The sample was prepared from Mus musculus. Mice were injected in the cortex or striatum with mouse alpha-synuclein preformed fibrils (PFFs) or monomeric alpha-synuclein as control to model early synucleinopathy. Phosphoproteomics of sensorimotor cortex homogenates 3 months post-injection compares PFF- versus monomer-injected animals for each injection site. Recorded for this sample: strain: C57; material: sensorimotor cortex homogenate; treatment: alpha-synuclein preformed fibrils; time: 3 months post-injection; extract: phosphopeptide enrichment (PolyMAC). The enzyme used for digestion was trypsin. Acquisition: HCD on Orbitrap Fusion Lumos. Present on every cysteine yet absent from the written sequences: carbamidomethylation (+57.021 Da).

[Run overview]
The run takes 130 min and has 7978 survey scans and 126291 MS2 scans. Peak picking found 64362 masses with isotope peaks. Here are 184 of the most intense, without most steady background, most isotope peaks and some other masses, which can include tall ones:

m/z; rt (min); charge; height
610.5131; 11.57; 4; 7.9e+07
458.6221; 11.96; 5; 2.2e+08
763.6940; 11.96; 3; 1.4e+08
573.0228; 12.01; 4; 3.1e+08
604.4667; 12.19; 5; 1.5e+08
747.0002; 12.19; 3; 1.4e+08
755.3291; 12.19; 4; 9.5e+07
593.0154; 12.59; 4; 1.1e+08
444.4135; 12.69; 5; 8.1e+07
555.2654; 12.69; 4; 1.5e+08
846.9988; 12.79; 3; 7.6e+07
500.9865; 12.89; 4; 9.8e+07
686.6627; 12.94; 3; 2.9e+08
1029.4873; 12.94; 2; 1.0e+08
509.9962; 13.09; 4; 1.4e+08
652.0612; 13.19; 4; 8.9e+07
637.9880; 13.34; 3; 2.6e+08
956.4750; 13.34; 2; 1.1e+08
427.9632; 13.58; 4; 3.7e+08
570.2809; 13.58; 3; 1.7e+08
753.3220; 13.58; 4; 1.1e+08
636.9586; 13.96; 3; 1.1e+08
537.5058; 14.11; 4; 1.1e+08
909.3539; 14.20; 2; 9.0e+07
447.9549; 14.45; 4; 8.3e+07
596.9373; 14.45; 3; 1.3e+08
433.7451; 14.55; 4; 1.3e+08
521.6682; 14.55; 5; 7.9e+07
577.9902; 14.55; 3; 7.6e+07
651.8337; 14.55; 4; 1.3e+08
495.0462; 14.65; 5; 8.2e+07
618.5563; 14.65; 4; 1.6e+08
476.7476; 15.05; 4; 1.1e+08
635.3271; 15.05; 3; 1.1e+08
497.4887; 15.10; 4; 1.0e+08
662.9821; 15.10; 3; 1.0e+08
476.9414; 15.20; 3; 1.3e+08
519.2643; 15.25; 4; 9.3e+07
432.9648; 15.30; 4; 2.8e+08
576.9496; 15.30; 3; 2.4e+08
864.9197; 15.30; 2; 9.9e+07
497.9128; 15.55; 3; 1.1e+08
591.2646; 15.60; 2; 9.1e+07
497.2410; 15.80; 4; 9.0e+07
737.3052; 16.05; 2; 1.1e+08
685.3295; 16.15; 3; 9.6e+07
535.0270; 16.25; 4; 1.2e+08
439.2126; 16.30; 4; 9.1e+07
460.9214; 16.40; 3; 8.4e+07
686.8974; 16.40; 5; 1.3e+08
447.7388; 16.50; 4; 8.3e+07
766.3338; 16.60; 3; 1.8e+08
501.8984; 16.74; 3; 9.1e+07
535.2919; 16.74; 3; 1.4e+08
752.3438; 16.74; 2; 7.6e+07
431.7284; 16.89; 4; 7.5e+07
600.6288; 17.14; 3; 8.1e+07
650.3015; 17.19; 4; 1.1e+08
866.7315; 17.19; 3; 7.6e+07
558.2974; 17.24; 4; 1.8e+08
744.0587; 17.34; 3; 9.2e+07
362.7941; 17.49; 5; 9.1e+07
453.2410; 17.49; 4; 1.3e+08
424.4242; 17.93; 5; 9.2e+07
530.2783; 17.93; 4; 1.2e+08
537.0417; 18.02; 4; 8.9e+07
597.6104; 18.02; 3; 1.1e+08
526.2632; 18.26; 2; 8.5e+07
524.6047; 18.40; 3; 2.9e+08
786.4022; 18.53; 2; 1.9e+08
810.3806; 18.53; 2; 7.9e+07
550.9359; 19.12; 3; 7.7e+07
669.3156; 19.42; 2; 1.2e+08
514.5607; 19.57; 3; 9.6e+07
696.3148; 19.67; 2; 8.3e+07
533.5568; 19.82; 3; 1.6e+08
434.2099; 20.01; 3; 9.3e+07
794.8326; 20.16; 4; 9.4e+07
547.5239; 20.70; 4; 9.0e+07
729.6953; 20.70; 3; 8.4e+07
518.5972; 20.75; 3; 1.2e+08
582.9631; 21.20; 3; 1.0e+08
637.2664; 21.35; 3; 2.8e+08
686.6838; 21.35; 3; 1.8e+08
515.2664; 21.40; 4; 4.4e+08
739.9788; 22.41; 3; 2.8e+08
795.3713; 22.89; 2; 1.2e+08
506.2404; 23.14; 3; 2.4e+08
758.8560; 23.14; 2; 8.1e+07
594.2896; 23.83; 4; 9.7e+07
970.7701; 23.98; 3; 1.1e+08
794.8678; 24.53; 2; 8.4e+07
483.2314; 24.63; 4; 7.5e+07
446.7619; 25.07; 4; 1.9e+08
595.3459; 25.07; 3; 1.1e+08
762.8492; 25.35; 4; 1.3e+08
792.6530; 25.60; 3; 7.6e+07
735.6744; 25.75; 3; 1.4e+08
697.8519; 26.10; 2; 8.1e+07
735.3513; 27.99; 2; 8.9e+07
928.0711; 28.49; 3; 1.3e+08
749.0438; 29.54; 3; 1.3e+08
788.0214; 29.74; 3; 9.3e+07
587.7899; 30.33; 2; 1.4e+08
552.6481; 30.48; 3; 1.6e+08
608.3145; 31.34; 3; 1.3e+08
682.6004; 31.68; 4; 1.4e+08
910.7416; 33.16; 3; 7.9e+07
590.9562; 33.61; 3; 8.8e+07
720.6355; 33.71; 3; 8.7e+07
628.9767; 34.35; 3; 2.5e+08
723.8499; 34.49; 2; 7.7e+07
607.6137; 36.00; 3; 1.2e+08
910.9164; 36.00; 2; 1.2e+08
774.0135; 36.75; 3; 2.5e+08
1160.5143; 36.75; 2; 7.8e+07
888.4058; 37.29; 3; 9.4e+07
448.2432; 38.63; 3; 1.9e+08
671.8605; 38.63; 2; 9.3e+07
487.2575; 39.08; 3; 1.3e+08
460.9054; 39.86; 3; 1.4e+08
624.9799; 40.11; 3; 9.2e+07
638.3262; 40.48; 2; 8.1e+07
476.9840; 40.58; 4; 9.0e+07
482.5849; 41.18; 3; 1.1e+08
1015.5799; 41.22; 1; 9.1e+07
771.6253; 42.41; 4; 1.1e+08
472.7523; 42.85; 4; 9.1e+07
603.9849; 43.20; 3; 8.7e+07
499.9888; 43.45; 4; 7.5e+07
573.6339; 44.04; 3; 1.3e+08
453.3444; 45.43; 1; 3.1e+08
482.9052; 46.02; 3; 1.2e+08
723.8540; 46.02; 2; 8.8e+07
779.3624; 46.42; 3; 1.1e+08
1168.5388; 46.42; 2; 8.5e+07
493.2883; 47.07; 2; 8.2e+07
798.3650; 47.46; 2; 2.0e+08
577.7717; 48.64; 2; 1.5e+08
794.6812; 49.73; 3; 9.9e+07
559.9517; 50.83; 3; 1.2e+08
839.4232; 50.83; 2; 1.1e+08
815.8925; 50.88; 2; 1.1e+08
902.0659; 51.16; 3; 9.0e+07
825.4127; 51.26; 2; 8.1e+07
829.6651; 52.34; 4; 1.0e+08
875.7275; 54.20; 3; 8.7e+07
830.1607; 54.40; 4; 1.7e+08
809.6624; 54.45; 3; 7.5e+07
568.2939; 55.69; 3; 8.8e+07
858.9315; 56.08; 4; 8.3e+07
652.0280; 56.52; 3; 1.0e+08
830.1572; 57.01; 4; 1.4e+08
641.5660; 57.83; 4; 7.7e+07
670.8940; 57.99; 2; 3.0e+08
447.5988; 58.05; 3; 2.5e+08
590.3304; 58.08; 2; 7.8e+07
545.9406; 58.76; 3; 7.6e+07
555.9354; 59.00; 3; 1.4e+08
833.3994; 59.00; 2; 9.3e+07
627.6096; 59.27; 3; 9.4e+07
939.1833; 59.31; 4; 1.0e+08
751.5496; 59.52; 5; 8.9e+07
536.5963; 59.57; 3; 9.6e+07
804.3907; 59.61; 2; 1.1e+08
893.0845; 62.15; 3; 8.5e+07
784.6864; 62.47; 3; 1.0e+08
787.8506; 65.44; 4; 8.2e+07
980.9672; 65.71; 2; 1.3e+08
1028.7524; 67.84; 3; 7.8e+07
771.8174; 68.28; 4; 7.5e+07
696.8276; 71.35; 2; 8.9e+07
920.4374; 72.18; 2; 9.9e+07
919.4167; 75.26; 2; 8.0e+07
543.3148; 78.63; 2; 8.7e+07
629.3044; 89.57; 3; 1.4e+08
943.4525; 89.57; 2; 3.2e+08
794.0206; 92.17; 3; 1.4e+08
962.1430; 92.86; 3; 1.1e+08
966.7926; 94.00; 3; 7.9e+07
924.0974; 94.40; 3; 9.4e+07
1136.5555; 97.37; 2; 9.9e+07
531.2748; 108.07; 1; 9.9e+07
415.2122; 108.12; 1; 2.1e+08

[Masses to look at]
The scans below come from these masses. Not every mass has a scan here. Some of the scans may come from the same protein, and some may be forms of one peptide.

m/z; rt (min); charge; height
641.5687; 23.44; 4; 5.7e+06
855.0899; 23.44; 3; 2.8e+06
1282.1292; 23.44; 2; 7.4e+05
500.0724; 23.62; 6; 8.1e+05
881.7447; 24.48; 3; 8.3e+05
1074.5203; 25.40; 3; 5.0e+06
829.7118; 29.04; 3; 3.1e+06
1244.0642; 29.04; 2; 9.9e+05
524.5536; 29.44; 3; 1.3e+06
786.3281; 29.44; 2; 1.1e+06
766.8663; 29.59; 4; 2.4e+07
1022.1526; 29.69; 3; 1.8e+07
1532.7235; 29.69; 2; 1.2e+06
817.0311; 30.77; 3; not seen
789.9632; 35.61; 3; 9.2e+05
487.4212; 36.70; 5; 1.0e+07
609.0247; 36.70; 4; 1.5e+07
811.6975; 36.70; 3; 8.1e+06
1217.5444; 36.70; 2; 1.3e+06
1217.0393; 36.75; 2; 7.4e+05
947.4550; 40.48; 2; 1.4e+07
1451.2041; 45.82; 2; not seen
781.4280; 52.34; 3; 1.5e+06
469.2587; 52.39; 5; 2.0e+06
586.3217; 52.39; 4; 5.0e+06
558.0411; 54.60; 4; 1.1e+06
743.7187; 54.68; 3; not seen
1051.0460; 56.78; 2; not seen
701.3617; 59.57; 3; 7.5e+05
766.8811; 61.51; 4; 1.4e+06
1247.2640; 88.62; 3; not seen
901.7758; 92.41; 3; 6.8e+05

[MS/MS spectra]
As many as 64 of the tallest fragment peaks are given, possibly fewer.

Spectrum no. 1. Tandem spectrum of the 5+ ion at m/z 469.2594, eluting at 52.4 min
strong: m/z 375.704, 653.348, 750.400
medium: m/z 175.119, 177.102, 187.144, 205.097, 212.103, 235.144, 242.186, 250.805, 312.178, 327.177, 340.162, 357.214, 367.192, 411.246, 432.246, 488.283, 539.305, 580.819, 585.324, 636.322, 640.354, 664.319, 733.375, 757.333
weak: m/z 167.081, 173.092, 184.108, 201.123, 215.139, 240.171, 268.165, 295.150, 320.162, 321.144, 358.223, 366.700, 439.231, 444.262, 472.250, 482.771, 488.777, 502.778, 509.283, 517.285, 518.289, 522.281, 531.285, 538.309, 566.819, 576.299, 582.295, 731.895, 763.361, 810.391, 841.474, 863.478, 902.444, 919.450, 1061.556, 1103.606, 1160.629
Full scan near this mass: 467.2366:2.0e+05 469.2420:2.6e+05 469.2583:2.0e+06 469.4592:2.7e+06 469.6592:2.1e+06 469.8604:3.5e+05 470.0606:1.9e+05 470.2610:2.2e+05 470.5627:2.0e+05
Interpretation: LKDIDKQYVGFATLPNQVHR
P(correct): 99%
Alternative assignments: nothing close
Source protein: a variant or close relative of Septin-5 (Septin5, Q9Z2Q6)
Peak assignments: 175.119 (y1) | 312.178 (y2) | 411.246 (y3) | 539.305 (y4) | 653.348 (y5) | 327.177 (y5++) | 750.400 (y6) | 375.704 (y6++) | 250.805 (y6+++) | 863.478 (y7) | 432.246 (y7++) | 482.771 (y8++) | 518.289 (y9++) | 242.186 (b2) | 357.214 (b3) | 585.324 (b5) | 841.474 (b7) | 502.778 (b8++) | 1103.606 (b9) | 1160.629 (b10) | 580.819 (b10++) | 295.150 (y2-NH3) | 522.281 (y4-NH3) | 636.322 (y5-NH3) | 733.375 (y6-NH3) | 367.192 (y6-NH3++) | 509.283 (y9-H2O++) | 173.092 (int AT) | 177.102 (int GF-CO) | 184.108 (int PN-CO) | 187.144 (int TL-CO) | 205.097 (int GF) | 212.103 (int PN) | 215.139 (int TL) | 320.162 (int YVG) | 340.162 (int PNQ) | 439.231 (int PNQV)

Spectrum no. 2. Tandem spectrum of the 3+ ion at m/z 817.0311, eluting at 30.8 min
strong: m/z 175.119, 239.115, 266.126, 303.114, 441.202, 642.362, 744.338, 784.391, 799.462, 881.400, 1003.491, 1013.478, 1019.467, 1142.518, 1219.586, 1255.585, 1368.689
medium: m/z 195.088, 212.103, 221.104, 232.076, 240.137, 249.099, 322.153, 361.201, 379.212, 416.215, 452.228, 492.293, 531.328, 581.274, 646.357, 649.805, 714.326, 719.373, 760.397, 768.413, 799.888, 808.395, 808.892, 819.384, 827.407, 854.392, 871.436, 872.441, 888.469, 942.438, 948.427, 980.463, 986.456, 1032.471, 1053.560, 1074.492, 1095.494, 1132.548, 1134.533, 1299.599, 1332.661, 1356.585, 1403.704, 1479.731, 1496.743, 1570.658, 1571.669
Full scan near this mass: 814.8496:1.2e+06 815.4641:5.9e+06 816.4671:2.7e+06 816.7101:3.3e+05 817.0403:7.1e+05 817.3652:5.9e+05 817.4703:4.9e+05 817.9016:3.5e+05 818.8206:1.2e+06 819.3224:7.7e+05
Interpretation: THM(+15.99)HDLKDVTCDVHYENYR
P(correct): 99%
Alternative assignments: nothing close
Source protein: Septin-5 (Septin5, Q9Z2Q6)
Peak assignments: 175.119 (y1) | 452.228 (y3) | 581.274 (y4) | 744.338 (y5) | 881.400 (y6) | 441.202 (y6++) | 980.463 (y7) | 1095.494 (y8) | 1356.585 (y10) | 1570.658 (y12) | 1032.471 (y16++) | 239.115 (b2) | 221.104 (b2-H2O) | 322.153 (b3-CH4SO) | 1571.669 (y12 isotope)

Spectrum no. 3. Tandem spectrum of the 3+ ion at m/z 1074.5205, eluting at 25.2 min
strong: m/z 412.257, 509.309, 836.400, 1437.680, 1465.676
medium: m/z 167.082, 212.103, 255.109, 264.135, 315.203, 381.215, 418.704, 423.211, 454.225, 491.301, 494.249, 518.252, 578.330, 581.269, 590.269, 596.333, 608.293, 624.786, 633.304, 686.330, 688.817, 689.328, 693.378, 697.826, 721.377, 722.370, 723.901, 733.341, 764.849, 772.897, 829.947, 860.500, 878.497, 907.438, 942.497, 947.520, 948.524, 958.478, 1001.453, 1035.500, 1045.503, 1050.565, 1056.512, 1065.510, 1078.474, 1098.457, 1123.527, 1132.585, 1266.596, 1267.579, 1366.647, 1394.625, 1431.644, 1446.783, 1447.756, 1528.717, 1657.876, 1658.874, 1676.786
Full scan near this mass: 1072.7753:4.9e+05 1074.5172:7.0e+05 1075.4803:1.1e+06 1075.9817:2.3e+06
Interpretation: REHANIDAQSGSQAPNPSTTISPGKS(+79.97)PPPAK isolated at M+1
P(correct): 85%
Alternative assignments: REHANIDAQSGSQAPNPSTTIS(+79.97)PGKSPPPAK isolated at M+1 (prob. 10%)
Too few site-determining ions to place the modification firmly.
Source protein: NAD-dependent protein deacetylase sirtuin-2 (Sirt2, Q8VDQ8)
Peak assignments (best match): 315.203 (y3) | 412.257 (y4) | 509.309 (y5) | 958.478 (y9) | 1045.503 (y10) | 772.897 (y15++) | 423.211 (b3) | 494.249 (b4) | 608.293 (b5) | 721.377 (b6) | 836.400 (b7) | 418.704 (b7++) | 907.438 (b8) | 454.225 (b8++) | 1035.500 (b9) | 518.252 (b9++) | 1266.596 (b12) | 1394.625 (b13) | 697.826 (b13++) | 1465.676 (b14) | 733.341 (b14++) | 1676.786 (b16) | 578.330 (y6-H3PO4) | 860.500 (y9-H3PO4) | 947.520 (y10-H3PO4) | 1446.783 (y15-H3PO4) | 723.901 (y15-H3PO4++) | 1657.876 (y17-H3PO4) | 581.269 (b11-H2O++) | 624.786 (b12-H2O++) | 688.817 (b13-H2O++) | 1123.527 (b22-NH3++) | 1528.717 (b30-H2O++) | 693.378 (a6) | 1366.647 (a13) | 1437.680 (a14) | 212.103 (int PN) | 948.524 (y10-H3PO4 isotope) | 1658.874 (y17-H3PO4 isotope)

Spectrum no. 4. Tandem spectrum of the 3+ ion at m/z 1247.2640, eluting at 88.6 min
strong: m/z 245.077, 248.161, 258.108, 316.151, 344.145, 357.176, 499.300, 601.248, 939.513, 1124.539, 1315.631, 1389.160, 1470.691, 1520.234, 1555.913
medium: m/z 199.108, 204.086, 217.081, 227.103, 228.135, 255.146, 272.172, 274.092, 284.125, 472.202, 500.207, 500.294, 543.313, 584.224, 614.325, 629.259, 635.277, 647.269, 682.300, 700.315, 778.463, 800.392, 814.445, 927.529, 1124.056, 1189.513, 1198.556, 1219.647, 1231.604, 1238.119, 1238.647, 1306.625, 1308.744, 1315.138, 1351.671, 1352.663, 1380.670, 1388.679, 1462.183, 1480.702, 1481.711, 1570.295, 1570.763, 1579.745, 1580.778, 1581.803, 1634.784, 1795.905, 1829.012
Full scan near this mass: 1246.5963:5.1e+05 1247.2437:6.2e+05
Interpretation: DEVQEVVYFPAVDHDAESKVECTYISIDQVPR isolated at M+2
P(correct): 90%
Alternative assignments: nothing close
Source protein: Secernin-1 (Scrn1, Q9CZC8)
Peak assignments: 272.172 (y2) | 499.300 (y4) | 614.325 (y5) | 814.445 (y7) | 927.529 (y8) | 1351.671 (y11) | 1480.702 (y12) | 1124.056 (y19++) | 1315.138 (y23++) | 1388.679 (y24++) | 245.077 (b2) | 344.145 (b3) | 472.202 (b4) | 601.248 (b5) | 700.315 (b6) | 255.146 (y2-NH3) | 1306.625 (y23-NH3++) | 584.224 (b5-NH3) | 682.300 (b6-H2O) | 217.081 (a2) | 316.151 (a3) | 357.176 (int EVQ) | 635.277 (int PAVDHD) | 1315.631 (y23++ isotope) | 1352.663 (y11 isotope) | 1481.711 (y12 isotope)

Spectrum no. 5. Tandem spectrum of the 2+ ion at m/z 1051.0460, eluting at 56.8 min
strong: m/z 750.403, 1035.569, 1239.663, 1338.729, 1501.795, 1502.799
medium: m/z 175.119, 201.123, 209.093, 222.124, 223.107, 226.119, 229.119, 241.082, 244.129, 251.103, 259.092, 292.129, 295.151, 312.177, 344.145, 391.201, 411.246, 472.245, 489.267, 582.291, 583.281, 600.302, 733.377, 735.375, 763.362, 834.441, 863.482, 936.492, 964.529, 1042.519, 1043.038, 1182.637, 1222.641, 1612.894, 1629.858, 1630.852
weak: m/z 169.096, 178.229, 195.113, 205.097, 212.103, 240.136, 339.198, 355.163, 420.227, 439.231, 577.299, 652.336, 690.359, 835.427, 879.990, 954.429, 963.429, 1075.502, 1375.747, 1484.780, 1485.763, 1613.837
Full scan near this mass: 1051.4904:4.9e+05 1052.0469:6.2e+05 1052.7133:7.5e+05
Compared with scan 1, the neutral mass is about 241.18 Da lighter. Recurring here: scan 1's y1, y2, y3, y6 and y7. Shifted by that mass: scan 1's b5 to 344.145 (b3 here), b7 to 600.302 (b5 here).
Interpretation: DIDKQYVGFATLPNQVHR
P(correct): 99%
Alternative assignments: nothing close
Source protein: Septin-5 (Septin5, Q9Z2Q6)
Peak assignments: 175.119 (y1) | 312.177 (y2) | 411.246 (y3) | 750.403 (y6) | 863.482 (y7) | 964.529 (y8) | 1035.569 (y9) | 1182.637 (y10) | 1239.663 (y11) | 1338.729 (y12) | 1501.795 (y13) | 1629.858 (y14) | 229.119 (b2) | 344.145 (b3) | 472.245 (b4) | 600.302 (b5) | 763.362 (b6) | 295.151 (y2-NH3) | 733.377 (y6-NH3) | 1222.641 (y11-NH3) | 1484.780 (y13-NH3) | 582.291 (b5-H2O) | 201.123 (a2) | 1042.519 (parent-NH3++) | 205.097 (int GF) | 212.103 (int PN) | 244.129 (int DK) | 292.129 (int QY) | 420.227 (int KQY) | 439.231 (int PNQV) | 1502.799 (y13 isotope) | 1630.852 (y14 isotope)

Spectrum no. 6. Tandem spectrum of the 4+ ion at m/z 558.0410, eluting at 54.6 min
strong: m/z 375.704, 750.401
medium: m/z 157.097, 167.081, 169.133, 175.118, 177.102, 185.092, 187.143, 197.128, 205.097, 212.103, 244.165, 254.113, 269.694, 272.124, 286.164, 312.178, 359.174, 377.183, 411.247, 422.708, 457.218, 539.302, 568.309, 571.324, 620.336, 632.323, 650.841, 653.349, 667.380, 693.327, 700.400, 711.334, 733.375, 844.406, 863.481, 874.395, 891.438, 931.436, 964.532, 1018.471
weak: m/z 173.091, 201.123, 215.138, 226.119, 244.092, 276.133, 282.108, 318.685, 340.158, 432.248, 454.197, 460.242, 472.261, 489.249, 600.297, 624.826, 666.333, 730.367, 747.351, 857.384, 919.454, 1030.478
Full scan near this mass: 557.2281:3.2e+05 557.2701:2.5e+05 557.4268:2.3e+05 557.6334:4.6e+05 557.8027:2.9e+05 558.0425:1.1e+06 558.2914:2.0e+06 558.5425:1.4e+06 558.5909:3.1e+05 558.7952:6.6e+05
Against scan 5, the neutral mass is about 128.06 Da heavier. Shared peaks include that scan's y1, y2, y3, y6, y7 and y8. Shifted by that mass: that scan's b4 to 600.297 (b5 here).
Interpretation: QDIDKQYVGFATLPNQVHR
P(correct): 99%
Alternative assignments: nothing close
Source protein: Septin-5 (Septin5, Q9Z2Q6)
Peak assignments: 175.118 (y1) | 312.178 (y2) | 411.247 (y3) | 539.302 (y4) | 653.349 (y5) | 750.401 (y6) | 375.704 (y6++) | 863.481 (y7) | 432.248 (y7++) | 964.532 (y8) | 620.336 (y11++) | 244.092 (b2) | 600.297 (b5) | 733.375 (y6-NH3) | 454.197 (b4-H2O) | 711.334 (b6-NH3) | 874.395 (b7-NH3) | 1030.478 (b9-NH3) | 157.097 (int VG) | 173.091 (int AT) | 177.102 (int GF-CO) | 187.143 (int TL-CO) | 197.128 (int TL-H2O) | 205.097 (int GF) | 212.103 (int PN) | 215.138 (int TL) | 276.133 (int GFA) | 377.183 (int GFAT)

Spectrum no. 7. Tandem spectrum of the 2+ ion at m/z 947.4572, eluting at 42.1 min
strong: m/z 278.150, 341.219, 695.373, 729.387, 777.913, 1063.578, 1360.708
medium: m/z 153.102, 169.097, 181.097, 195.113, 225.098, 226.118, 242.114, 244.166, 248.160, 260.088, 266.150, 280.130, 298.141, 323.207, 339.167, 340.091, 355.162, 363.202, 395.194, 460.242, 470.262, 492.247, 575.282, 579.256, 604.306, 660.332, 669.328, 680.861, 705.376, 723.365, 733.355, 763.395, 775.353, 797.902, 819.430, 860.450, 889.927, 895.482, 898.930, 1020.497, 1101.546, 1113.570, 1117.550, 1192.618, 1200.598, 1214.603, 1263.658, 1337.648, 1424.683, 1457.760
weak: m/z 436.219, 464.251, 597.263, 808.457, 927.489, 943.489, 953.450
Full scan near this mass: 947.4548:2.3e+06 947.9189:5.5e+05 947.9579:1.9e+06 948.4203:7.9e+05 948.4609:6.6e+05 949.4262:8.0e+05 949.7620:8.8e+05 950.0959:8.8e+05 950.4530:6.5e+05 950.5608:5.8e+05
Interpretation: SAT(+79.97)PPPAEPASLPQEPPK
P(correct): 85%
Alternative assignments: S(+79.97)ATPPPAEPASLPQEPPK (prob. 10%)
Too few site-determining ions to place the modification firmly.
Source protein: Ras GTPase-activating protein-binding protein 2 (G3bp2, P97379)
Peak assignments (best match): 244.166 (y2) | 341.219 (y3) | 470.262 (y4) | 695.373 (y6) | 808.457 (y7) | 895.482 (y8) | 1063.578 (y10) | 1192.618 (y11) | 1263.658 (y12) | 1360.708 (y13) | 680.861 (y13++) | 1457.760 (y14) | 729.387 (y14++) | 777.913 (y15++) | 340.091 (b3) | 323.207 (y3-H2O) | 819.430 (y16-H3PO4++) | 242.114 (b3-H3PO4) | 339.167 (b4-H3PO4) | 436.219 (b5-H3PO4) | 604.306 (b7-H3PO4) | 733.355 (b8-H3PO4) | 1101.546 (b12-H3PO4) | 169.097 (int PA) | 195.113 (int PP) | 226.118 (int PQ) | 266.150 (int PPA) | 280.130 (int PAE-H2O) | 298.141 (int PAE) | 355.162 (int PQE) | 363.202 (int PPPA) | 395.194 (int PPAE) | 492.247 (int PPPAE)

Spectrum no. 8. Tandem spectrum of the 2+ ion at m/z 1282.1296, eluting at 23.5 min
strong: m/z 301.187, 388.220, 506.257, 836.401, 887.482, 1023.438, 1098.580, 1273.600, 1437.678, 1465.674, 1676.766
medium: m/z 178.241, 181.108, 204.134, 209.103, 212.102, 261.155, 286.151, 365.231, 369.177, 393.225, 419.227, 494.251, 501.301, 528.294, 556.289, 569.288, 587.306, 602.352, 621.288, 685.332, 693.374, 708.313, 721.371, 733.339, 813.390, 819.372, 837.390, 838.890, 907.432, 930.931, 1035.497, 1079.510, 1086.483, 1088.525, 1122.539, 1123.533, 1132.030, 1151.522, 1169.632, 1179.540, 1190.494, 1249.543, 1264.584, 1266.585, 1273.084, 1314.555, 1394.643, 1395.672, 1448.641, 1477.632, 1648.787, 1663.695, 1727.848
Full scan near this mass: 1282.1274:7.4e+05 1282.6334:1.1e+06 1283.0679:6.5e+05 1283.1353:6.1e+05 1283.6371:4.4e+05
Interpretation: REHANIDAQSGSQAPNPSTTISPGK
P(correct): 99%
Alternative assignments: nothing close
Source protein: NAD-dependent protein deacetylase sirtuin-2 (Sirt2, Q8VDQ8)
Peak assignments: 204.134 (y2) | 301.187 (y3) | 388.220 (y4) | 501.301 (y5) | 602.352 (y6) | 887.482 (y9) | 1098.580 (y11) | 1169.632 (y12) | 1727.848 (y18) | 286.151 (b2) | 494.251 (b4) | 721.371 (b6) | 836.401 (b7) | 907.432 (b8) | 1035.497 (b9) | 1122.539 (b10) | 1179.540 (b11) | 1266.585 (b12) | 1394.643 (b13) | 1465.674 (b14) | 733.339 (b14++) | 1676.766 (b16) | 838.890 (b16++) | 930.931 (b18++) | 1088.525 (b21++) | 1132.030 (b22++) | 819.372 (b7-NH3) | 1249.543 (b12-NH3) | 1448.641 (b14-NH3) | 1079.510 (b21-H2O++) | 1123.533 (b22-NH3++) | 693.374 (a6) | 1437.678 (a14) | 1648.787 (a16) | 1273.600 (parent-NH3++) | 181.108 (int HA-CO) | 209.103 (int HA) | 212.102 (int PN) | 587.306 (int PSTTIS)

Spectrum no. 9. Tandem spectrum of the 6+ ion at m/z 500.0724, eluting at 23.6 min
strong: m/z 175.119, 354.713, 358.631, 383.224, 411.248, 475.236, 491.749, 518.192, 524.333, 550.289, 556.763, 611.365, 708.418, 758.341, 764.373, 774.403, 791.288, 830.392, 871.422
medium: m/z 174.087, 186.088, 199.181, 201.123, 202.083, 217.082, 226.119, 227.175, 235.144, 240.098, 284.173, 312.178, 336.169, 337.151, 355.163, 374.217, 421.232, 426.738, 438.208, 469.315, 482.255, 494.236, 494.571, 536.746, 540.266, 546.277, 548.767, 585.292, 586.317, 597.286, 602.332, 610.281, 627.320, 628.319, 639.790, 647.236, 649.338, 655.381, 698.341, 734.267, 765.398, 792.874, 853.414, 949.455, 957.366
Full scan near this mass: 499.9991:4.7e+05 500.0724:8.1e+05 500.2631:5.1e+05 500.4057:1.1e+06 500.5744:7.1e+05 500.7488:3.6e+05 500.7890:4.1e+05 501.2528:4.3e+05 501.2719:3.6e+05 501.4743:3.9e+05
Interpretation: NSSYVHGGVDASGKPQEAVYGQN(+0.98)DIHHK
P(correct): 85%
Alternative assignments: none of these (prob. 15%)
Source protein: Ras GTPase-activating protein-binding protein 2 (G3bp2, P97379)
Peak assignments: 284.173 (y2) | 421.232 (y3) | 649.338 (y5) | 764.373 (y6) | 949.455 (y8) | 475.236 (y8++) | 556.763 (y9++) | 202.083 (b2) | 792.874 (b16++) | 438.208 (y7-NH3++) | 597.286 (y10-H2O++) | 174.087 (a2)

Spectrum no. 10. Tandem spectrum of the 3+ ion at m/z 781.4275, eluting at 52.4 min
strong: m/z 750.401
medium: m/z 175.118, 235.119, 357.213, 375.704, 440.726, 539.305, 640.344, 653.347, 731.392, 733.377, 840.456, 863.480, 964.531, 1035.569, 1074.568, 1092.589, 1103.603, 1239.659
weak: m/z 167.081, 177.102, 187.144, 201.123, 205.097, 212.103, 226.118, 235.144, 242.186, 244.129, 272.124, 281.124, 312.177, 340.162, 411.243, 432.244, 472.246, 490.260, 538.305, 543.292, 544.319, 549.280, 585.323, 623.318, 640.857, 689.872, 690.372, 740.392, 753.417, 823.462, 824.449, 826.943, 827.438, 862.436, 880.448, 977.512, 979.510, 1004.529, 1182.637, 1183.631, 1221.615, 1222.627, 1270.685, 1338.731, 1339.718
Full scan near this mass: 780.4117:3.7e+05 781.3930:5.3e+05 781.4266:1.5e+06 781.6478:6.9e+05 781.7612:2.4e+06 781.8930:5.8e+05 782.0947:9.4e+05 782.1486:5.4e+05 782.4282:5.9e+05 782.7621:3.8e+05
The same neutral mass as scan 1, in a different charge state and at about the same time. Recurring here: that scan's y2, y3, y4, y5, y6, y6++, y7 and y7++.
Interpretation: LKDIDKQYVGFATLPNQVHR
P(correct): 99%
Alternative assignments: nothing close
Source protein: a variant or close relative of Septin-5 (Septin5, Q9Z2Q6)
Peak assignments: 175.118 (y1) | 312.177 (y2) | 411.243 (y3) | 539.305 (y4) | 653.347 (y5) | 750.401 (y6) | 375.704 (y6++) | 863.480 (y7) | 432.244 (y7++) | 964.531 (y8) | 1035.569 (y9) | 1182.637 (y10) | 1239.659 (y11) | 1338.731 (y12) | 242.186 (b2) | 357.213 (b3) | 585.323 (b5) | 1103.603 (b9) | 689.872 (b12++) | 740.392 (b13++) | 733.377 (y6-NH3) | 1222.627 (y11-NH3) | 823.462 (b7-H2O) | 824.449 (b7-NH3) | 731.392 (b13-H2O++) | 177.102 (int GF-CO) | 205.097 (int GF) | 212.103 (int PN) | 244.129 (int KD) | 340.162 (int PNQ) | 690.372 (b12++ isotope) | 1183.631 (y10 isotope)

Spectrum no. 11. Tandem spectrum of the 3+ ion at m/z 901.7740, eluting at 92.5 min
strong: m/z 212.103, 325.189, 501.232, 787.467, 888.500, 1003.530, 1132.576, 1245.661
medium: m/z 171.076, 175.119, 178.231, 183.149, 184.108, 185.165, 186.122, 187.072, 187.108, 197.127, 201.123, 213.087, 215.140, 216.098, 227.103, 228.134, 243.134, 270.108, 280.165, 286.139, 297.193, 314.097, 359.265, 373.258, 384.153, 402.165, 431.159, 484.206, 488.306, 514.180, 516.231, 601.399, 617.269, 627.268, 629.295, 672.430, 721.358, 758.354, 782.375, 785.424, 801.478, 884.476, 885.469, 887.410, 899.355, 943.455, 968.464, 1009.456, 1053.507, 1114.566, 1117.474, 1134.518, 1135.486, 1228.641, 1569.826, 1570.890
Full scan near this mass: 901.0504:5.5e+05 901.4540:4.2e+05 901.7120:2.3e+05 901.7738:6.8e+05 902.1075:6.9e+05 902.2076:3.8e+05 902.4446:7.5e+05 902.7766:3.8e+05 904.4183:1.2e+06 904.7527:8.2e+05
Interpretation: DATNVGDEGGFAPNILEN(+0.98)SEALELVK
P(correct): 99%
Alternative assignments: nothing close
Source protein: Gamma-enolase (Eno2, P17183)
Peak assignments: 359.265 (y3) | 488.306 (y4) | 601.399 (y5) | 672.430 (y6) | 801.478 (y7) | 888.500 (y8) | 1003.530 (y9) | 1132.576 (y10) | 1245.661 (y11) | 1569.826 (y14) | 785.424 (y14++) | 187.072 (b2) | 402.165 (b4) | 501.232 (b5) | 1114.566 (y10-H2O) | 1228.641 (y11-NH3) | 885.469 (y16-H2O++) | 270.108 (b3-H2O) | 384.153 (b4-H2O) | 484.206 (b5-NH3) | 899.355 (b10-NH3) | 184.108 (int PN-CO) | 212.103 (int PN) | 215.140 (int LE-CO) | 216.098 (int TN) | 228.134 (int NI) | 243.134 (int LE) | 325.189 (int PNI)

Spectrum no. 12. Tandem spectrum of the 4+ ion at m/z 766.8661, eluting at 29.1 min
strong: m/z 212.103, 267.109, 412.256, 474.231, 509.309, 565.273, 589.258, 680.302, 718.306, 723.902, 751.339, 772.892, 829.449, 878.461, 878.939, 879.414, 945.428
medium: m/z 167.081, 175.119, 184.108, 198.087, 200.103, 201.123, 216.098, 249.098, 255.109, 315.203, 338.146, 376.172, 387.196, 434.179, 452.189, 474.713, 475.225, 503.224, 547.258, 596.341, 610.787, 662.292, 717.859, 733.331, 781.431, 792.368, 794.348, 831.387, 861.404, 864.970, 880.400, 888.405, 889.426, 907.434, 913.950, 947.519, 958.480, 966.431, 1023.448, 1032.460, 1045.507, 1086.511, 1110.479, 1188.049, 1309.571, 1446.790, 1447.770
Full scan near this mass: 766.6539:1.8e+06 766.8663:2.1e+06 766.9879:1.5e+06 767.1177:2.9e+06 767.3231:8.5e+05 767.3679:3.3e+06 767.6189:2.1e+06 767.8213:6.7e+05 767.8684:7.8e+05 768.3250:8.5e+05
Interpretation: EHANIDAQSGSQAPNPSTTIS(+79.97)PGKSPPPAK
P(correct): 90%
Alternative assignments: EHANIDAQSGSQAPNPSTTISPGKS(+79.97)PPPAK (prob. 10%)
Too few site-determining ions to place the modification firmly.
Source protein: NAD-dependent protein deacetylase sirtuin-2 (Sirt2, Q8VDQ8)
Peak assignments (best match): 315.203 (y3) | 412.256 (y4) | 509.309 (y5) | 596.341 (y6) | 1045.507 (y10) | 772.892 (y15++) | 913.950 (y18++) | 267.109 (b2) | 338.146 (b3) | 452.189 (b4) | 565.273 (b5) | 680.302 (b6) | 751.339 (b7) | 376.172 (b7++) | 966.431 (b9) | 1023.448 (b10) | 1110.479 (b11) | 1309.571 (b13) | 201.123 (y2-NH3) | 1446.790 (y15-H3PO4) | 723.902 (y15-H3PO4++) | 829.449 (y17-H3PO4++) | 864.970 (y18-H3PO4++) | 249.098 (b2-H2O) | 434.179 (b4-H2O) | 547.258 (b5-H2O) | 662.292 (b6-H2O) | 733.331 (b7-H2O) | 474.713 (b9-H2O++) | 503.224 (b10-H2O++) | 184.108 (int PN-CO) | 198.087 (int QS-H2O) | 200.103 (int AQ) | 212.103 (int PN) | 216.098 (int QS)

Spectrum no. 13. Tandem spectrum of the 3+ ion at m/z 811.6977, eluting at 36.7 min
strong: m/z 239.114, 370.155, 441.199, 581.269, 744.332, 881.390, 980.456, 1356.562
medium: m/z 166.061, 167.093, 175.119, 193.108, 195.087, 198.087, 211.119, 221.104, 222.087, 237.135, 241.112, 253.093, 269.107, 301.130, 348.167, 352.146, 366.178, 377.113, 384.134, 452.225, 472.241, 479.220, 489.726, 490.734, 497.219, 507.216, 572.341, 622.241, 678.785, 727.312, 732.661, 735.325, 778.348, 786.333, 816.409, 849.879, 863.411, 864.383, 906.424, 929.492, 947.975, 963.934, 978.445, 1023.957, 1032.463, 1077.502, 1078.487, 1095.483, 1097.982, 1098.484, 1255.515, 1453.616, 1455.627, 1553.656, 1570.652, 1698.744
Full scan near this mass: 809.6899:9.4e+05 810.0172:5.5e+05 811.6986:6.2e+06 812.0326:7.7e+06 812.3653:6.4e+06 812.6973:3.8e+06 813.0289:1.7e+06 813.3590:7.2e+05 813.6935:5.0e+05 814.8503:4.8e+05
Compared with scan 2, the neutral mass is about 16.00 Da lighter. Recurring here: that scan's y5, y6, y6++, y7, y8, y10, y12 and y16++.
Interpretation: THMHDLKDVTCDVHYENYR
P(correct): 99%
Alternative assignments: nothing close
Source protein: Septin-5 (Septin5, Q9Z2Q6)
Peak assignments: 175.119 (y1) | 452.225 (y3) | 581.269 (y4) | 744.332 (y5) | 881.390 (y6) | 441.199 (y6++) | 980.456 (y7) | 490.734 (y7++) | 1095.483 (y8) | 1255.515 (y9) | 1356.562 (y10) | 678.785 (y10++) | 1455.627 (y11) | 1570.652 (y12) | 1698.744 (y13) | 849.879 (y13++) | 906.424 (y14++) | 963.934 (y15++) | 1032.463 (y16++) | 1097.982 (y17++) | 239.114 (b2) | 370.155 (b3) | 507.216 (b4) | 622.241 (b5) | 735.325 (b6) | 863.411 (b7) | 978.445 (b8) | 489.726 (b8++) | 1077.502 (b9) | 1453.616 (b12) | 727.312 (b12++) | 1023.957 (y16-NH3++) | 221.104 (b2-H2O) | 352.146 (b3-H2O) | 211.119 (a2) | 479.220 (a4) | 237.135 (int VH) | 241.112 (int HM-CO) | 253.093 (int HD) | 269.107 (int HM) | 301.130 (int HY) | 366.178 (int HDL) | 377.113 (int TCD) | 384.134 (int MHD) | 472.241 (int DLKD) | 497.219 (int MHDL) | 1098.484 (y17++ isotope)

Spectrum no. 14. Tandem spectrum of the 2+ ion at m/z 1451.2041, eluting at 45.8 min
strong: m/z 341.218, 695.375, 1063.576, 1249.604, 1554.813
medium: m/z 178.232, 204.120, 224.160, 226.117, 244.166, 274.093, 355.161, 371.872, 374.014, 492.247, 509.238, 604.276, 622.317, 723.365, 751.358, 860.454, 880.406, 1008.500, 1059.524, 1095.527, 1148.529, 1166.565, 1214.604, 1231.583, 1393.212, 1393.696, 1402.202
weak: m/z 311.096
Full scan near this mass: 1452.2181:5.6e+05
Compared with scan 7, the neutral mass is about 1007.49 Da heavier. Recurring here: that scan's y2, y3, y6 and y10.
Interpretation: HLEELEEKSAT(+79.97)PPPAEPASLPQEPPK
P(correct): 90%
Alternative assignments: nothing close
Source protein: Ras GTPase-activating protein-binding protein 2 (G3bp2, P97379)
Peak assignments: 244.166 (y2) | 341.218 (y3) | 695.375 (y6) | 1063.576 (y10) | 1554.813 (y15) | 509.238 (b4) | 622.317 (b5) | 751.358 (b6) | 880.406 (b7) | 1008.500 (b8) | 1095.527 (b9) | 1166.565 (b10) | 1249.604 (b11-H3PO4) | 723.365 (a6) | 1402.202 (parent-H3PO4++) | 226.117 (int PQ) | 355.161 (int PQE) | 492.247 (int PPPAE)

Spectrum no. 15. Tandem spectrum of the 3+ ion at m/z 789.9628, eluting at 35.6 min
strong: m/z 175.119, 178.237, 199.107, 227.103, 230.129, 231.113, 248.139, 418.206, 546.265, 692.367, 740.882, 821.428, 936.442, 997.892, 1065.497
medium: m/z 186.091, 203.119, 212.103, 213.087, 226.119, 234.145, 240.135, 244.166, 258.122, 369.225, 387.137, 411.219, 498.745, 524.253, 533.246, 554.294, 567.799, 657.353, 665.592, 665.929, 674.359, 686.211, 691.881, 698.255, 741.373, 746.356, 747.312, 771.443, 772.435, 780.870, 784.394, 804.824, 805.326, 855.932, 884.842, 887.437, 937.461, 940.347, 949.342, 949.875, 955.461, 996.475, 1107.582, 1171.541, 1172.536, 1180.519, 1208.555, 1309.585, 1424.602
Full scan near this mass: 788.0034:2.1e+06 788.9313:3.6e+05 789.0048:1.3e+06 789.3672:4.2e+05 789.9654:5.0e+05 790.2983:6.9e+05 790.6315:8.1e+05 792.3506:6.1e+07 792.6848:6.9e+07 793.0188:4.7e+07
Interpretation: QFPECDS(+79.97)DEDEDFKQQDR
P(correct): 99%
Alternative assignments: nothing close
Source protein: Septin-5 (Septin5, Q9Z2Q6)
Peak assignments: 175.119 (y1) | 418.206 (y3) | 546.265 (y4) | 674.359 (y5) | 821.428 (y6) | 411.219 (y6++) | 936.442 (y7) | 1065.497 (y8) | 533.246 (y8++) | 1180.519 (y9) | 1309.585 (y10) | 1424.602 (y11) | 698.255 (y16+++) | 524.253 (y8-H2O++) | 747.312 (y12-H3PO4++) | 804.824 (y13-H3PO4++) | 884.842 (y14-H3PO4++) | 997.892 (y16-H3PO4++) | 258.122 (b2-H2O) | 248.139 (a2) | 387.137 (int PEC) | 805.326 (y13-H3PO4++ isotope)

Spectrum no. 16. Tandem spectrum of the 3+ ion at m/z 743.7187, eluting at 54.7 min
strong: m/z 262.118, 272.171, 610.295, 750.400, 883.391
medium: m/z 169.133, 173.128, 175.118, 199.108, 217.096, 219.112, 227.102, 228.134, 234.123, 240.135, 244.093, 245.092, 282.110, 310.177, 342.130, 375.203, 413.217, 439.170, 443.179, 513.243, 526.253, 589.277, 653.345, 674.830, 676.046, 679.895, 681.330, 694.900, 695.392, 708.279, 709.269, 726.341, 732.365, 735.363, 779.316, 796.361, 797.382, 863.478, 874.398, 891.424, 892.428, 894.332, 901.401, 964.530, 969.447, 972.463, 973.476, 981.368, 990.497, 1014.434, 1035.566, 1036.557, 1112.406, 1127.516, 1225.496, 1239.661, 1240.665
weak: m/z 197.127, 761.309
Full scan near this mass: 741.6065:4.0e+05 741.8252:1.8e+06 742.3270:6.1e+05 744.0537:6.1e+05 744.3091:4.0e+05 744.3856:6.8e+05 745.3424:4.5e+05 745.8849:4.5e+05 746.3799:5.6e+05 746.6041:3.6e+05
The same neutral mass as scan 6, in a different charge state and at about the same time. Recurring here: that scan's b2, y1, y5, y6, y7 and y8.
Interpretation: QDIDKQYVGFATLPNQVHR
P(correct): 99%
Alternative assignments: nothing close
Source protein: Septin-5 (Septin5, Q9Z2Q6)
Peak assignments: 175.118 (y1) | 653.345 (y5) | 750.400 (y6) | 863.478 (y7) | 964.530 (y8) | 1035.566 (y9) | 1239.661 (y11) | 244.093 (b2) | 891.424 (b7) | 990.497 (b8) | 874.398 (b7-NH3) | 972.463 (b8-H2O) | 973.476 (b8-NH3) | 589.277 (b10-NH3++) | 674.830 (b12-H2O++) | 375.203 (int VGFA) | 1240.665 (y11 isotope)

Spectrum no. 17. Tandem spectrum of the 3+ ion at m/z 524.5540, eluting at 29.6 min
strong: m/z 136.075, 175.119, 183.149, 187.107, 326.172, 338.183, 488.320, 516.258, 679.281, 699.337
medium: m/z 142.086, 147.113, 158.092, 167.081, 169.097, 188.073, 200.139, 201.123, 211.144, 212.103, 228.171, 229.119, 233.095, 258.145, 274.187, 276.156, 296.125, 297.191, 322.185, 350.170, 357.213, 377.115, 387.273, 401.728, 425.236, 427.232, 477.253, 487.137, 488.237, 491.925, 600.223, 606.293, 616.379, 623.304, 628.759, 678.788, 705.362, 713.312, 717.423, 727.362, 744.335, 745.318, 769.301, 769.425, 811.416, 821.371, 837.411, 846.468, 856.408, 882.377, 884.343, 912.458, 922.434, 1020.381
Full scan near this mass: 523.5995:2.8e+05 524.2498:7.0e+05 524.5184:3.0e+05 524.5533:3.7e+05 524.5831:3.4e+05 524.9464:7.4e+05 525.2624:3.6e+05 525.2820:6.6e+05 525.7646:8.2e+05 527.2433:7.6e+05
Interpretation: DVTCDVHYEN(+0.98)YR
P(correct): 98%
Alternative assignments: nothing close
Source protein: Septin-5 (Septin5, Q9Z2Q6)
Peak assignments: 175.119 (y1) | 338.183 (y2) | 745.318 (y5) | 882.377 (y6) | 628.759 (y9++) | 679.281 (y10++) | 158.092 (y1-NH3) | 187.107 (a2) | 377.115 (int TCD) | 136.075 (Y immonium)

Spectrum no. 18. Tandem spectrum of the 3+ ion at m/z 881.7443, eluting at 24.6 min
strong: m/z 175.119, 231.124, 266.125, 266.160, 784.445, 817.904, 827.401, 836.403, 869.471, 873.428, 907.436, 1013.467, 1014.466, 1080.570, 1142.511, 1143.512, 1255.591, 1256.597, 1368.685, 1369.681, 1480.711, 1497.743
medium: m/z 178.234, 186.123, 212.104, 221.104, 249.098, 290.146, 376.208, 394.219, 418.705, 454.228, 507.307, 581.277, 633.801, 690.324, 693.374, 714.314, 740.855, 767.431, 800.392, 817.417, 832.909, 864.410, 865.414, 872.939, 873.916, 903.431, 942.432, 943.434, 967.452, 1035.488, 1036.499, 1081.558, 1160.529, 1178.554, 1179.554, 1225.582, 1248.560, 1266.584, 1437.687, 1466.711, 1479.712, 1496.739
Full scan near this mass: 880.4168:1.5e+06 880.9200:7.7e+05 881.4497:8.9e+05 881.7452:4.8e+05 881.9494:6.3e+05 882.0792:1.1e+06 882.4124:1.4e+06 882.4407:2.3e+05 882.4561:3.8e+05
Compared with scan 8, the neutral mass is about 79.97 Da heavier. The peaks in common include scan 8's b7, b8, b9, b11 and b12. Moved by the same mass: scan 8's y5 to 581.277, y9 to 967.452, y11 to 1178.554.
Interpretation: REHANIDAQSGSQAPNPSTTIS(+79.97)PGK
P(correct): 70%
Alternative assignments: REHANIDAQSGSQAPNPSTT(+79.97)ISPGK (prob. 10%); REHANIDAQSGSQAPNPST(+79.97)TISPGK (prob. 10%); none of these (prob. 10%)
Too few site-determining ions to place the modification firmly.
Source protein: NAD-dependent protein deacetylase sirtuin-2 (Sirt2, Q8VDQ8)
Peak assignments (best match): 581.277 (y5) | 967.452 (y9) | 1178.554 (y11) | 836.403 (b7) | 418.705 (b7++) | 907.436 (b8) | 454.228 (b8++) | 1035.488 (b9) | 1179.554 (b11) | 1266.584 (b12) | 633.801 (b12++) | 186.123 (y2-H2O) | 869.471 (y9-H3PO4) | 1080.570 (y11-H3PO4) | 1160.529 (y11-H2O) | 1248.560 (b12-H2O) | 1036.499 (b9 isotope)

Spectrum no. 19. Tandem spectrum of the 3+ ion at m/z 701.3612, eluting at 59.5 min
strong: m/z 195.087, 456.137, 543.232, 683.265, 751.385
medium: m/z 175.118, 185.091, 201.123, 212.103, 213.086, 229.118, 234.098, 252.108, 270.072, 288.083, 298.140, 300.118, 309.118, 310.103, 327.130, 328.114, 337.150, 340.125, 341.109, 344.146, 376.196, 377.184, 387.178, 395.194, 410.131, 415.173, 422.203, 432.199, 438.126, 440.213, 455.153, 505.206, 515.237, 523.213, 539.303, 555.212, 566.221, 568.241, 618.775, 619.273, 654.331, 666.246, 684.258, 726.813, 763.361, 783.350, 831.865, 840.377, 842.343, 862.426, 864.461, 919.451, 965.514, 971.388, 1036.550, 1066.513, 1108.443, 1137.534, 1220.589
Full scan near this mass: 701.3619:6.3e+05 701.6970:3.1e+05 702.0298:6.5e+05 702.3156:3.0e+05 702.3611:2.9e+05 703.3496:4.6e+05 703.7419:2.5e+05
Relative to scan 5, this peptide measures about 0.98 Da heavier. Shared peaks include that scan's b2, b3, b6 and y1. Moved by the same mass: that scan's y6 to 751.385, y7 to 864.461, y8 to 965.514, y9 to 1036.550.
Interpretation: DIDKQYVGFATLPN(+0.98)QVHR
P(correct): 98%
Alternative assignments: nothing close
Source protein: Septin-5 (Septin5, Q9Z2Q6)
Peak assignments: 175.118 (y1) | 539.303 (y4) | 654.331 (y5) | 751.385 (y6) | 376.196 (y6++) | 864.461 (y7) | 965.514 (y8) | 1036.550 (y9) | 229.118 (b2) | 344.146 (b3) | 763.361 (b6) | 862.426 (b7) | 919.451 (b8) | 1066.513 (b9) | 1220.589 (b11-H2O) | 201.123 (a2) | 377.184 (int GFAT) | 440.213 (int PN(+0.98)QV)

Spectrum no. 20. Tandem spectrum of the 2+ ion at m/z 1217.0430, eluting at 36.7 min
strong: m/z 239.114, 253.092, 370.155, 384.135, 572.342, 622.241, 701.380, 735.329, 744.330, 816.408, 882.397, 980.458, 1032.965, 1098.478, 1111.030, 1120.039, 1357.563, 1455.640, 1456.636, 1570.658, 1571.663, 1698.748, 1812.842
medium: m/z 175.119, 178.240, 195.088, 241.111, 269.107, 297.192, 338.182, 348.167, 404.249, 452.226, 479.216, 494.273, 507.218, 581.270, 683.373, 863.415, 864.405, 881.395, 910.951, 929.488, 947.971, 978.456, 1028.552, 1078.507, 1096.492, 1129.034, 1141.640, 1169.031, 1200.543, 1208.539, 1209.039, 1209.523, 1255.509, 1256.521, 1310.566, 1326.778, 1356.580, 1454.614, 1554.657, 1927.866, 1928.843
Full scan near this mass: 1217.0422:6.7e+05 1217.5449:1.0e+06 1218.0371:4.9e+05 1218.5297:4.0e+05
The same neutral mass as scan 13, in a different charge state and at about the same time. Recurring here: scan 13's y5, y6, y7, y9, y10, y11, y12 and y13.
Interpretation: THMHDLKDVTCDVHYENYR
P(correct): 99%
Alternative assignments: nothing close
Source protein: Septin-5 (Septin5, Q9Z2Q6)
Peak assignments: 175.119 (y1) | 338.182 (y2) | 452.226 (y3) | 581.270 (y4) | 744.330 (y5) | 881.395 (y6) | 980.458 (y7) | 1255.509 (y9) | 1356.580 (y10) | 1455.640 (y11) | 1570.658 (y12) | 1698.748 (y13) | 239.114 (b2) | 370.155 (b3) | 507.218 (b4) | 622.241 (b5) | 735.329 (b6) | 863.415 (b7) | 978.456 (b8) | 479.216 (a4) | 1208.539 (parent-NH3++) | 384.135 (int MHD) | 494.273 (int HDLK) | 1209.039 (parent-NH3++ isotope) | 1456.636 (y11 isotope) | 1571.663 (y12 isotope)

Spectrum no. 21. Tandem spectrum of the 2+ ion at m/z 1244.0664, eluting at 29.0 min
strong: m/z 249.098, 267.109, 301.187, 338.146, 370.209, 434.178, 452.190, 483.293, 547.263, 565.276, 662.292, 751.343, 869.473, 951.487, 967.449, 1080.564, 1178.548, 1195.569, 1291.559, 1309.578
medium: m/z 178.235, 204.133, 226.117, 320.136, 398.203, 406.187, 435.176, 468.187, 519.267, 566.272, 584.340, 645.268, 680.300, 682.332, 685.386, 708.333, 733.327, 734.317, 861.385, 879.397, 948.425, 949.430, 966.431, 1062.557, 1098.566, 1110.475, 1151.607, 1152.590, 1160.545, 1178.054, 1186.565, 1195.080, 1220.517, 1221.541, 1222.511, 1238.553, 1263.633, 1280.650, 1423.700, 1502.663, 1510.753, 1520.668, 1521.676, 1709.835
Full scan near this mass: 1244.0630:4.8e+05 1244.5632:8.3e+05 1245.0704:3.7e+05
Relative to scan 12, this peptide measures about 577.32 Da lighter. Shared peaks include that scan's b3, b4, b5, b6, b7, b9, b11 and b13. Shifted by that mass: that scan's y10 to 468.187 (y4 here).
Interpretation: EHANIDAQSGSQAPNPSTTIS(+79.97)PGK
P(correct): 99%
Alternative assignments: nothing close
Source protein: NAD-dependent protein deacetylase sirtuin-2 (Sirt2, Q8VDQ8)
Peak assignments: 204.133 (y2) | 301.187 (y3) | 468.187 (y4) | 967.449 (y9) | 1178.548 (y11) | 1521.676 (y15) | 267.109 (b2) | 338.146 (b3) | 452.190 (b4) | 565.276 (b5) | 680.300 (b6) | 751.343 (b7) | 879.397 (b8) | 966.431 (b9) | 1110.475 (b11) | 1238.553 (b12) | 1309.578 (b13) | 1520.668 (b15) | 370.209 (y4-H3PO4) | 483.293 (y5-H3PO4) | 584.340 (y6-H3PO4) | 685.386 (y7-H3PO4) | 869.473 (y9-H3PO4) | 949.430 (y9-H2O) | 1080.564 (y11-H3PO4) | 1160.545 (y11-H2O) | 1151.607 (y12-H3PO4) | 1423.700 (y15-H3PO4) | 1510.753 (y16-H3PO4) | 1709.835 (y18-H3PO4) | 249.098 (b2-H2O) | 320.136 (b3-H2O) | 434.178 (b4-H2O) | 547.263 (b5-H2O) | 662.292 (b6-H2O) | 733.327 (b7-H2O) | 734.317 (b7-NH3) | 861.385 (b8-H2O) | 948.425 (b9-H2O) | 1220.517 (b12-H2O) | 1291.559 (b13-H2O) | 1502.663 (b15-H2O) | 1195.080 (parent-H3PO4++)

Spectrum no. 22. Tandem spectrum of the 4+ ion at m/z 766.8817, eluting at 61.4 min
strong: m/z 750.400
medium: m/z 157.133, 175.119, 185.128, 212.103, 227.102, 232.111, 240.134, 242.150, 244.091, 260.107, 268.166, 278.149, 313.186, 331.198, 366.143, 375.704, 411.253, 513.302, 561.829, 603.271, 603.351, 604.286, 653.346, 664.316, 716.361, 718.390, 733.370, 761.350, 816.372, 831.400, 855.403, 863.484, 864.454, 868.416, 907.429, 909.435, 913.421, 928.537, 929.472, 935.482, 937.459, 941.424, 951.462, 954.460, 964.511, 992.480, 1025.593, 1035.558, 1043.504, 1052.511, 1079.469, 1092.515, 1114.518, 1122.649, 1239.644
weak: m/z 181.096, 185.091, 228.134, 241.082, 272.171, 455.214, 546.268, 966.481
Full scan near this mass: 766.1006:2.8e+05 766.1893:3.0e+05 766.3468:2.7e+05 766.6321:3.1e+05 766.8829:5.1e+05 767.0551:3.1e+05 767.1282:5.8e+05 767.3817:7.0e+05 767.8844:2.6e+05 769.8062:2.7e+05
Interpretation: LAT(+79.97)PEDKQDIDKQYVGFATLPNQVHR isolated at M+1
P(correct): 55%
Alternative assignments: LATPEDKQDIDKQY(+79.97)VGFATLPNQVHR isolated at M+1 (prob. 30%)
Too few site-determining ions to place the modification firmly.
Source protein: Septin-5 (Septin5, Q9Z2Q6)
Peak assignments (best match): 175.119 (y1) | 411.253 (y3) | 653.346 (y5) | 750.400 (y6) | 375.704 (y6++) | 863.484 (y7) | 1035.558 (y9) | 1239.644 (y11) | 185.128 (b2) | 366.143 (b3) | 941.424 (b16++) | 733.370 (y6-NH3) | 268.166 (b3-H3PO4) | 1092.515 (b19-NH3++) | 157.133 (a2)

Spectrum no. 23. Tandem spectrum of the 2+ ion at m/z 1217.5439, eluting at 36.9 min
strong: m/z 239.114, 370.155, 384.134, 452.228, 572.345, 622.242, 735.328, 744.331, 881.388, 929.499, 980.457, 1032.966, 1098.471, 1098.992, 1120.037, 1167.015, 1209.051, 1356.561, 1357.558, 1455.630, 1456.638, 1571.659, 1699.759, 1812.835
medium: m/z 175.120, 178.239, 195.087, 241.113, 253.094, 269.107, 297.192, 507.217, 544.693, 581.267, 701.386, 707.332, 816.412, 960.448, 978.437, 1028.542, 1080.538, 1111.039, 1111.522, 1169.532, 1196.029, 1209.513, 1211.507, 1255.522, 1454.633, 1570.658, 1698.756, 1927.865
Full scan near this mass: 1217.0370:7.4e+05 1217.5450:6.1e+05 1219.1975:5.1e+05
Interpretation: THMHDLKDVTCDVHYENYR isolated at M+1
P(correct): 99%
Alternative assignments: nothing close
Source protein: Septin-5 (Septin5, Q9Z2Q6)
Peak assignments: 175.120 (y1) | 452.228 (y3) | 581.267 (y4) | 744.331 (y5) | 881.388 (y6) | 980.457 (y7) | 1255.522 (y9) | 1356.561 (y10) | 1455.630 (y11) | 1570.658 (y12) | 1698.756 (y13) | 239.114 (b2) | 370.155 (b3) | 507.217 (b4) | 622.242 (b5) | 735.328 (b6) | 978.437 (b8) | 960.448 (b8-H2O) | 707.332 (a6) | 241.113 (int HM-CO) | 253.094 (int HD) | 269.107 (int HM) | 384.134 (int MHD) | 1357.558 (y10 isotope) | 1456.638 (y11 isotope) | 1571.659 (y12 isotope) | 1699.759 (y13 isotope)

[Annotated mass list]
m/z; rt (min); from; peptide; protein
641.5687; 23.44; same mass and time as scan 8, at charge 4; REHANIDAQSGSQAPNPSTTISPGK; Sirt2
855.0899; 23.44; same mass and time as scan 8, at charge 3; REHANIDAQSGSQAPNPSTTISPGK; Sirt2
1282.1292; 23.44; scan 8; REHANIDAQSGSQAPNPSTTISPGK; Sirt2
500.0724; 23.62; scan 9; NSSYVHGGVDASGKPQEAVYGQN(+0.98)DIHHK; G3bp2
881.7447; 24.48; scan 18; REHANIDAQSGSQAPNPSTTIS(+79.97)PGK (site uncertain); Sirt2
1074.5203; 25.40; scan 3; REHANIDAQSGSQAPNPSTTISPGKS(+79.97)PPPAK isolated at M+1 (site uncertain); Sirt2
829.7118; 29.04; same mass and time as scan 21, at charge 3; EHANIDAQSGSQAPNPSTTIS(+79.97)PGK; Sirt2
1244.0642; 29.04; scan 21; EHANIDAQSGSQAPNPSTTIS(+79.97)PGK; Sirt2
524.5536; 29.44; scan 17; DVTCDVHYEN(+0.98)YR; Septin5
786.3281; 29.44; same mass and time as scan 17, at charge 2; DVTCDVHYEN(+0.98)YR; Septin5
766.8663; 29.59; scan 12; EHANIDAQSGSQAPNPSTTIS(+79.97)PGKSPPPAK (site uncertain); Sirt2
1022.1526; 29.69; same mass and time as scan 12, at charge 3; EHANIDAQSGSQAPNPSTTIS(+79.97)PGKSPPPAK (site uncertain); Sirt2
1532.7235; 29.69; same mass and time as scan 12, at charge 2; EHANIDAQSGSQAPNPSTTIS(+79.97)PGKSPPPAK (site uncertain); Sirt2
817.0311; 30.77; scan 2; THM(+15.99)HDLKDVTCDVHYENYR; Septin5
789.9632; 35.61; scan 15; QFPECDS(+79.97)DEDEDFKQQDR; Septin5
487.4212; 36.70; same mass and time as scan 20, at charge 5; THMHDLKDVTCDVHYENYR; Septin5
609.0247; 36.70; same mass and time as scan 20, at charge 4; THMHDLKDVTCDVHYENYR; Septin5
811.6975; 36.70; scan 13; THMHDLKDVTCDVHYENYR; Septin5
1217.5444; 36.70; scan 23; THMHDLKDVTCDVHYENYR isolated at M+1; Septin5
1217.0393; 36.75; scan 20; THMHDLKDVTCDVHYENYR; Septin5
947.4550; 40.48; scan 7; SAT(+79.97)PPPAEPASLPQEPPK (site uncertain); G3bp2
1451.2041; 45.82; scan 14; HLEELEEKSAT(+79.97)PPPAEPASLPQEPPK; G3bp2
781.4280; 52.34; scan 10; LKDIDKQYVGFATLPNQVHR; a variant or close relative of Septin5
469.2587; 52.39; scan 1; LKDIDKQYVGFATLPNQVHR; a variant or close relative of Septin5
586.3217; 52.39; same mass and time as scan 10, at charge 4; LKDIDKQYVGFATLPNQVHR; a variant or close relative of Septin5
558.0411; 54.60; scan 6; QDIDKQYVGFATLPNQVHR; Septin5
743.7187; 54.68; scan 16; QDIDKQYVGFATLPNQVHR; Septin5
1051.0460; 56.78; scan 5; DIDKQYVGFATLPNQVHR; Septin5
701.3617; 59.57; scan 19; DIDKQYVGFATLPN(+0.98)QVHR; Septin5
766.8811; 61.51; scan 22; LAT(+79.97)PEDKQDIDKQYVGFATLPNQVHR isolated at M+1 (site uncertain); Septin5
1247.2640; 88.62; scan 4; DEVQEVVYFPAVDHDAESKVECTYISIDQVPR isolated at M+2; Scrn1
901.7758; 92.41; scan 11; DATNVGDEGGFAPNILEN(+0.98)SEALELVK; Eno2

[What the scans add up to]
- Scans 1, 2, 5, 6, 10, 13, 15, 16, 17, 19, 20, 22 and 23: 7 peptides of Septin-5 (Septin5, Q9Z2Q6) or of its close relatives.
- Scans 3, 8, 12, 18 and 21: 4 peptides of NAD-dependent protein deacetylase sirtuin-2 (Sirt2, Q8VDQ8). These scans cover residues 347-377 of its 389 residues.
- Scans 7, 9 and 14: 3 peptides of Ras GTPase-activating protein-binding protein 2 (G3bp2, P97379). These scans cover residues 37-64 and 217-242 of its 482 residues.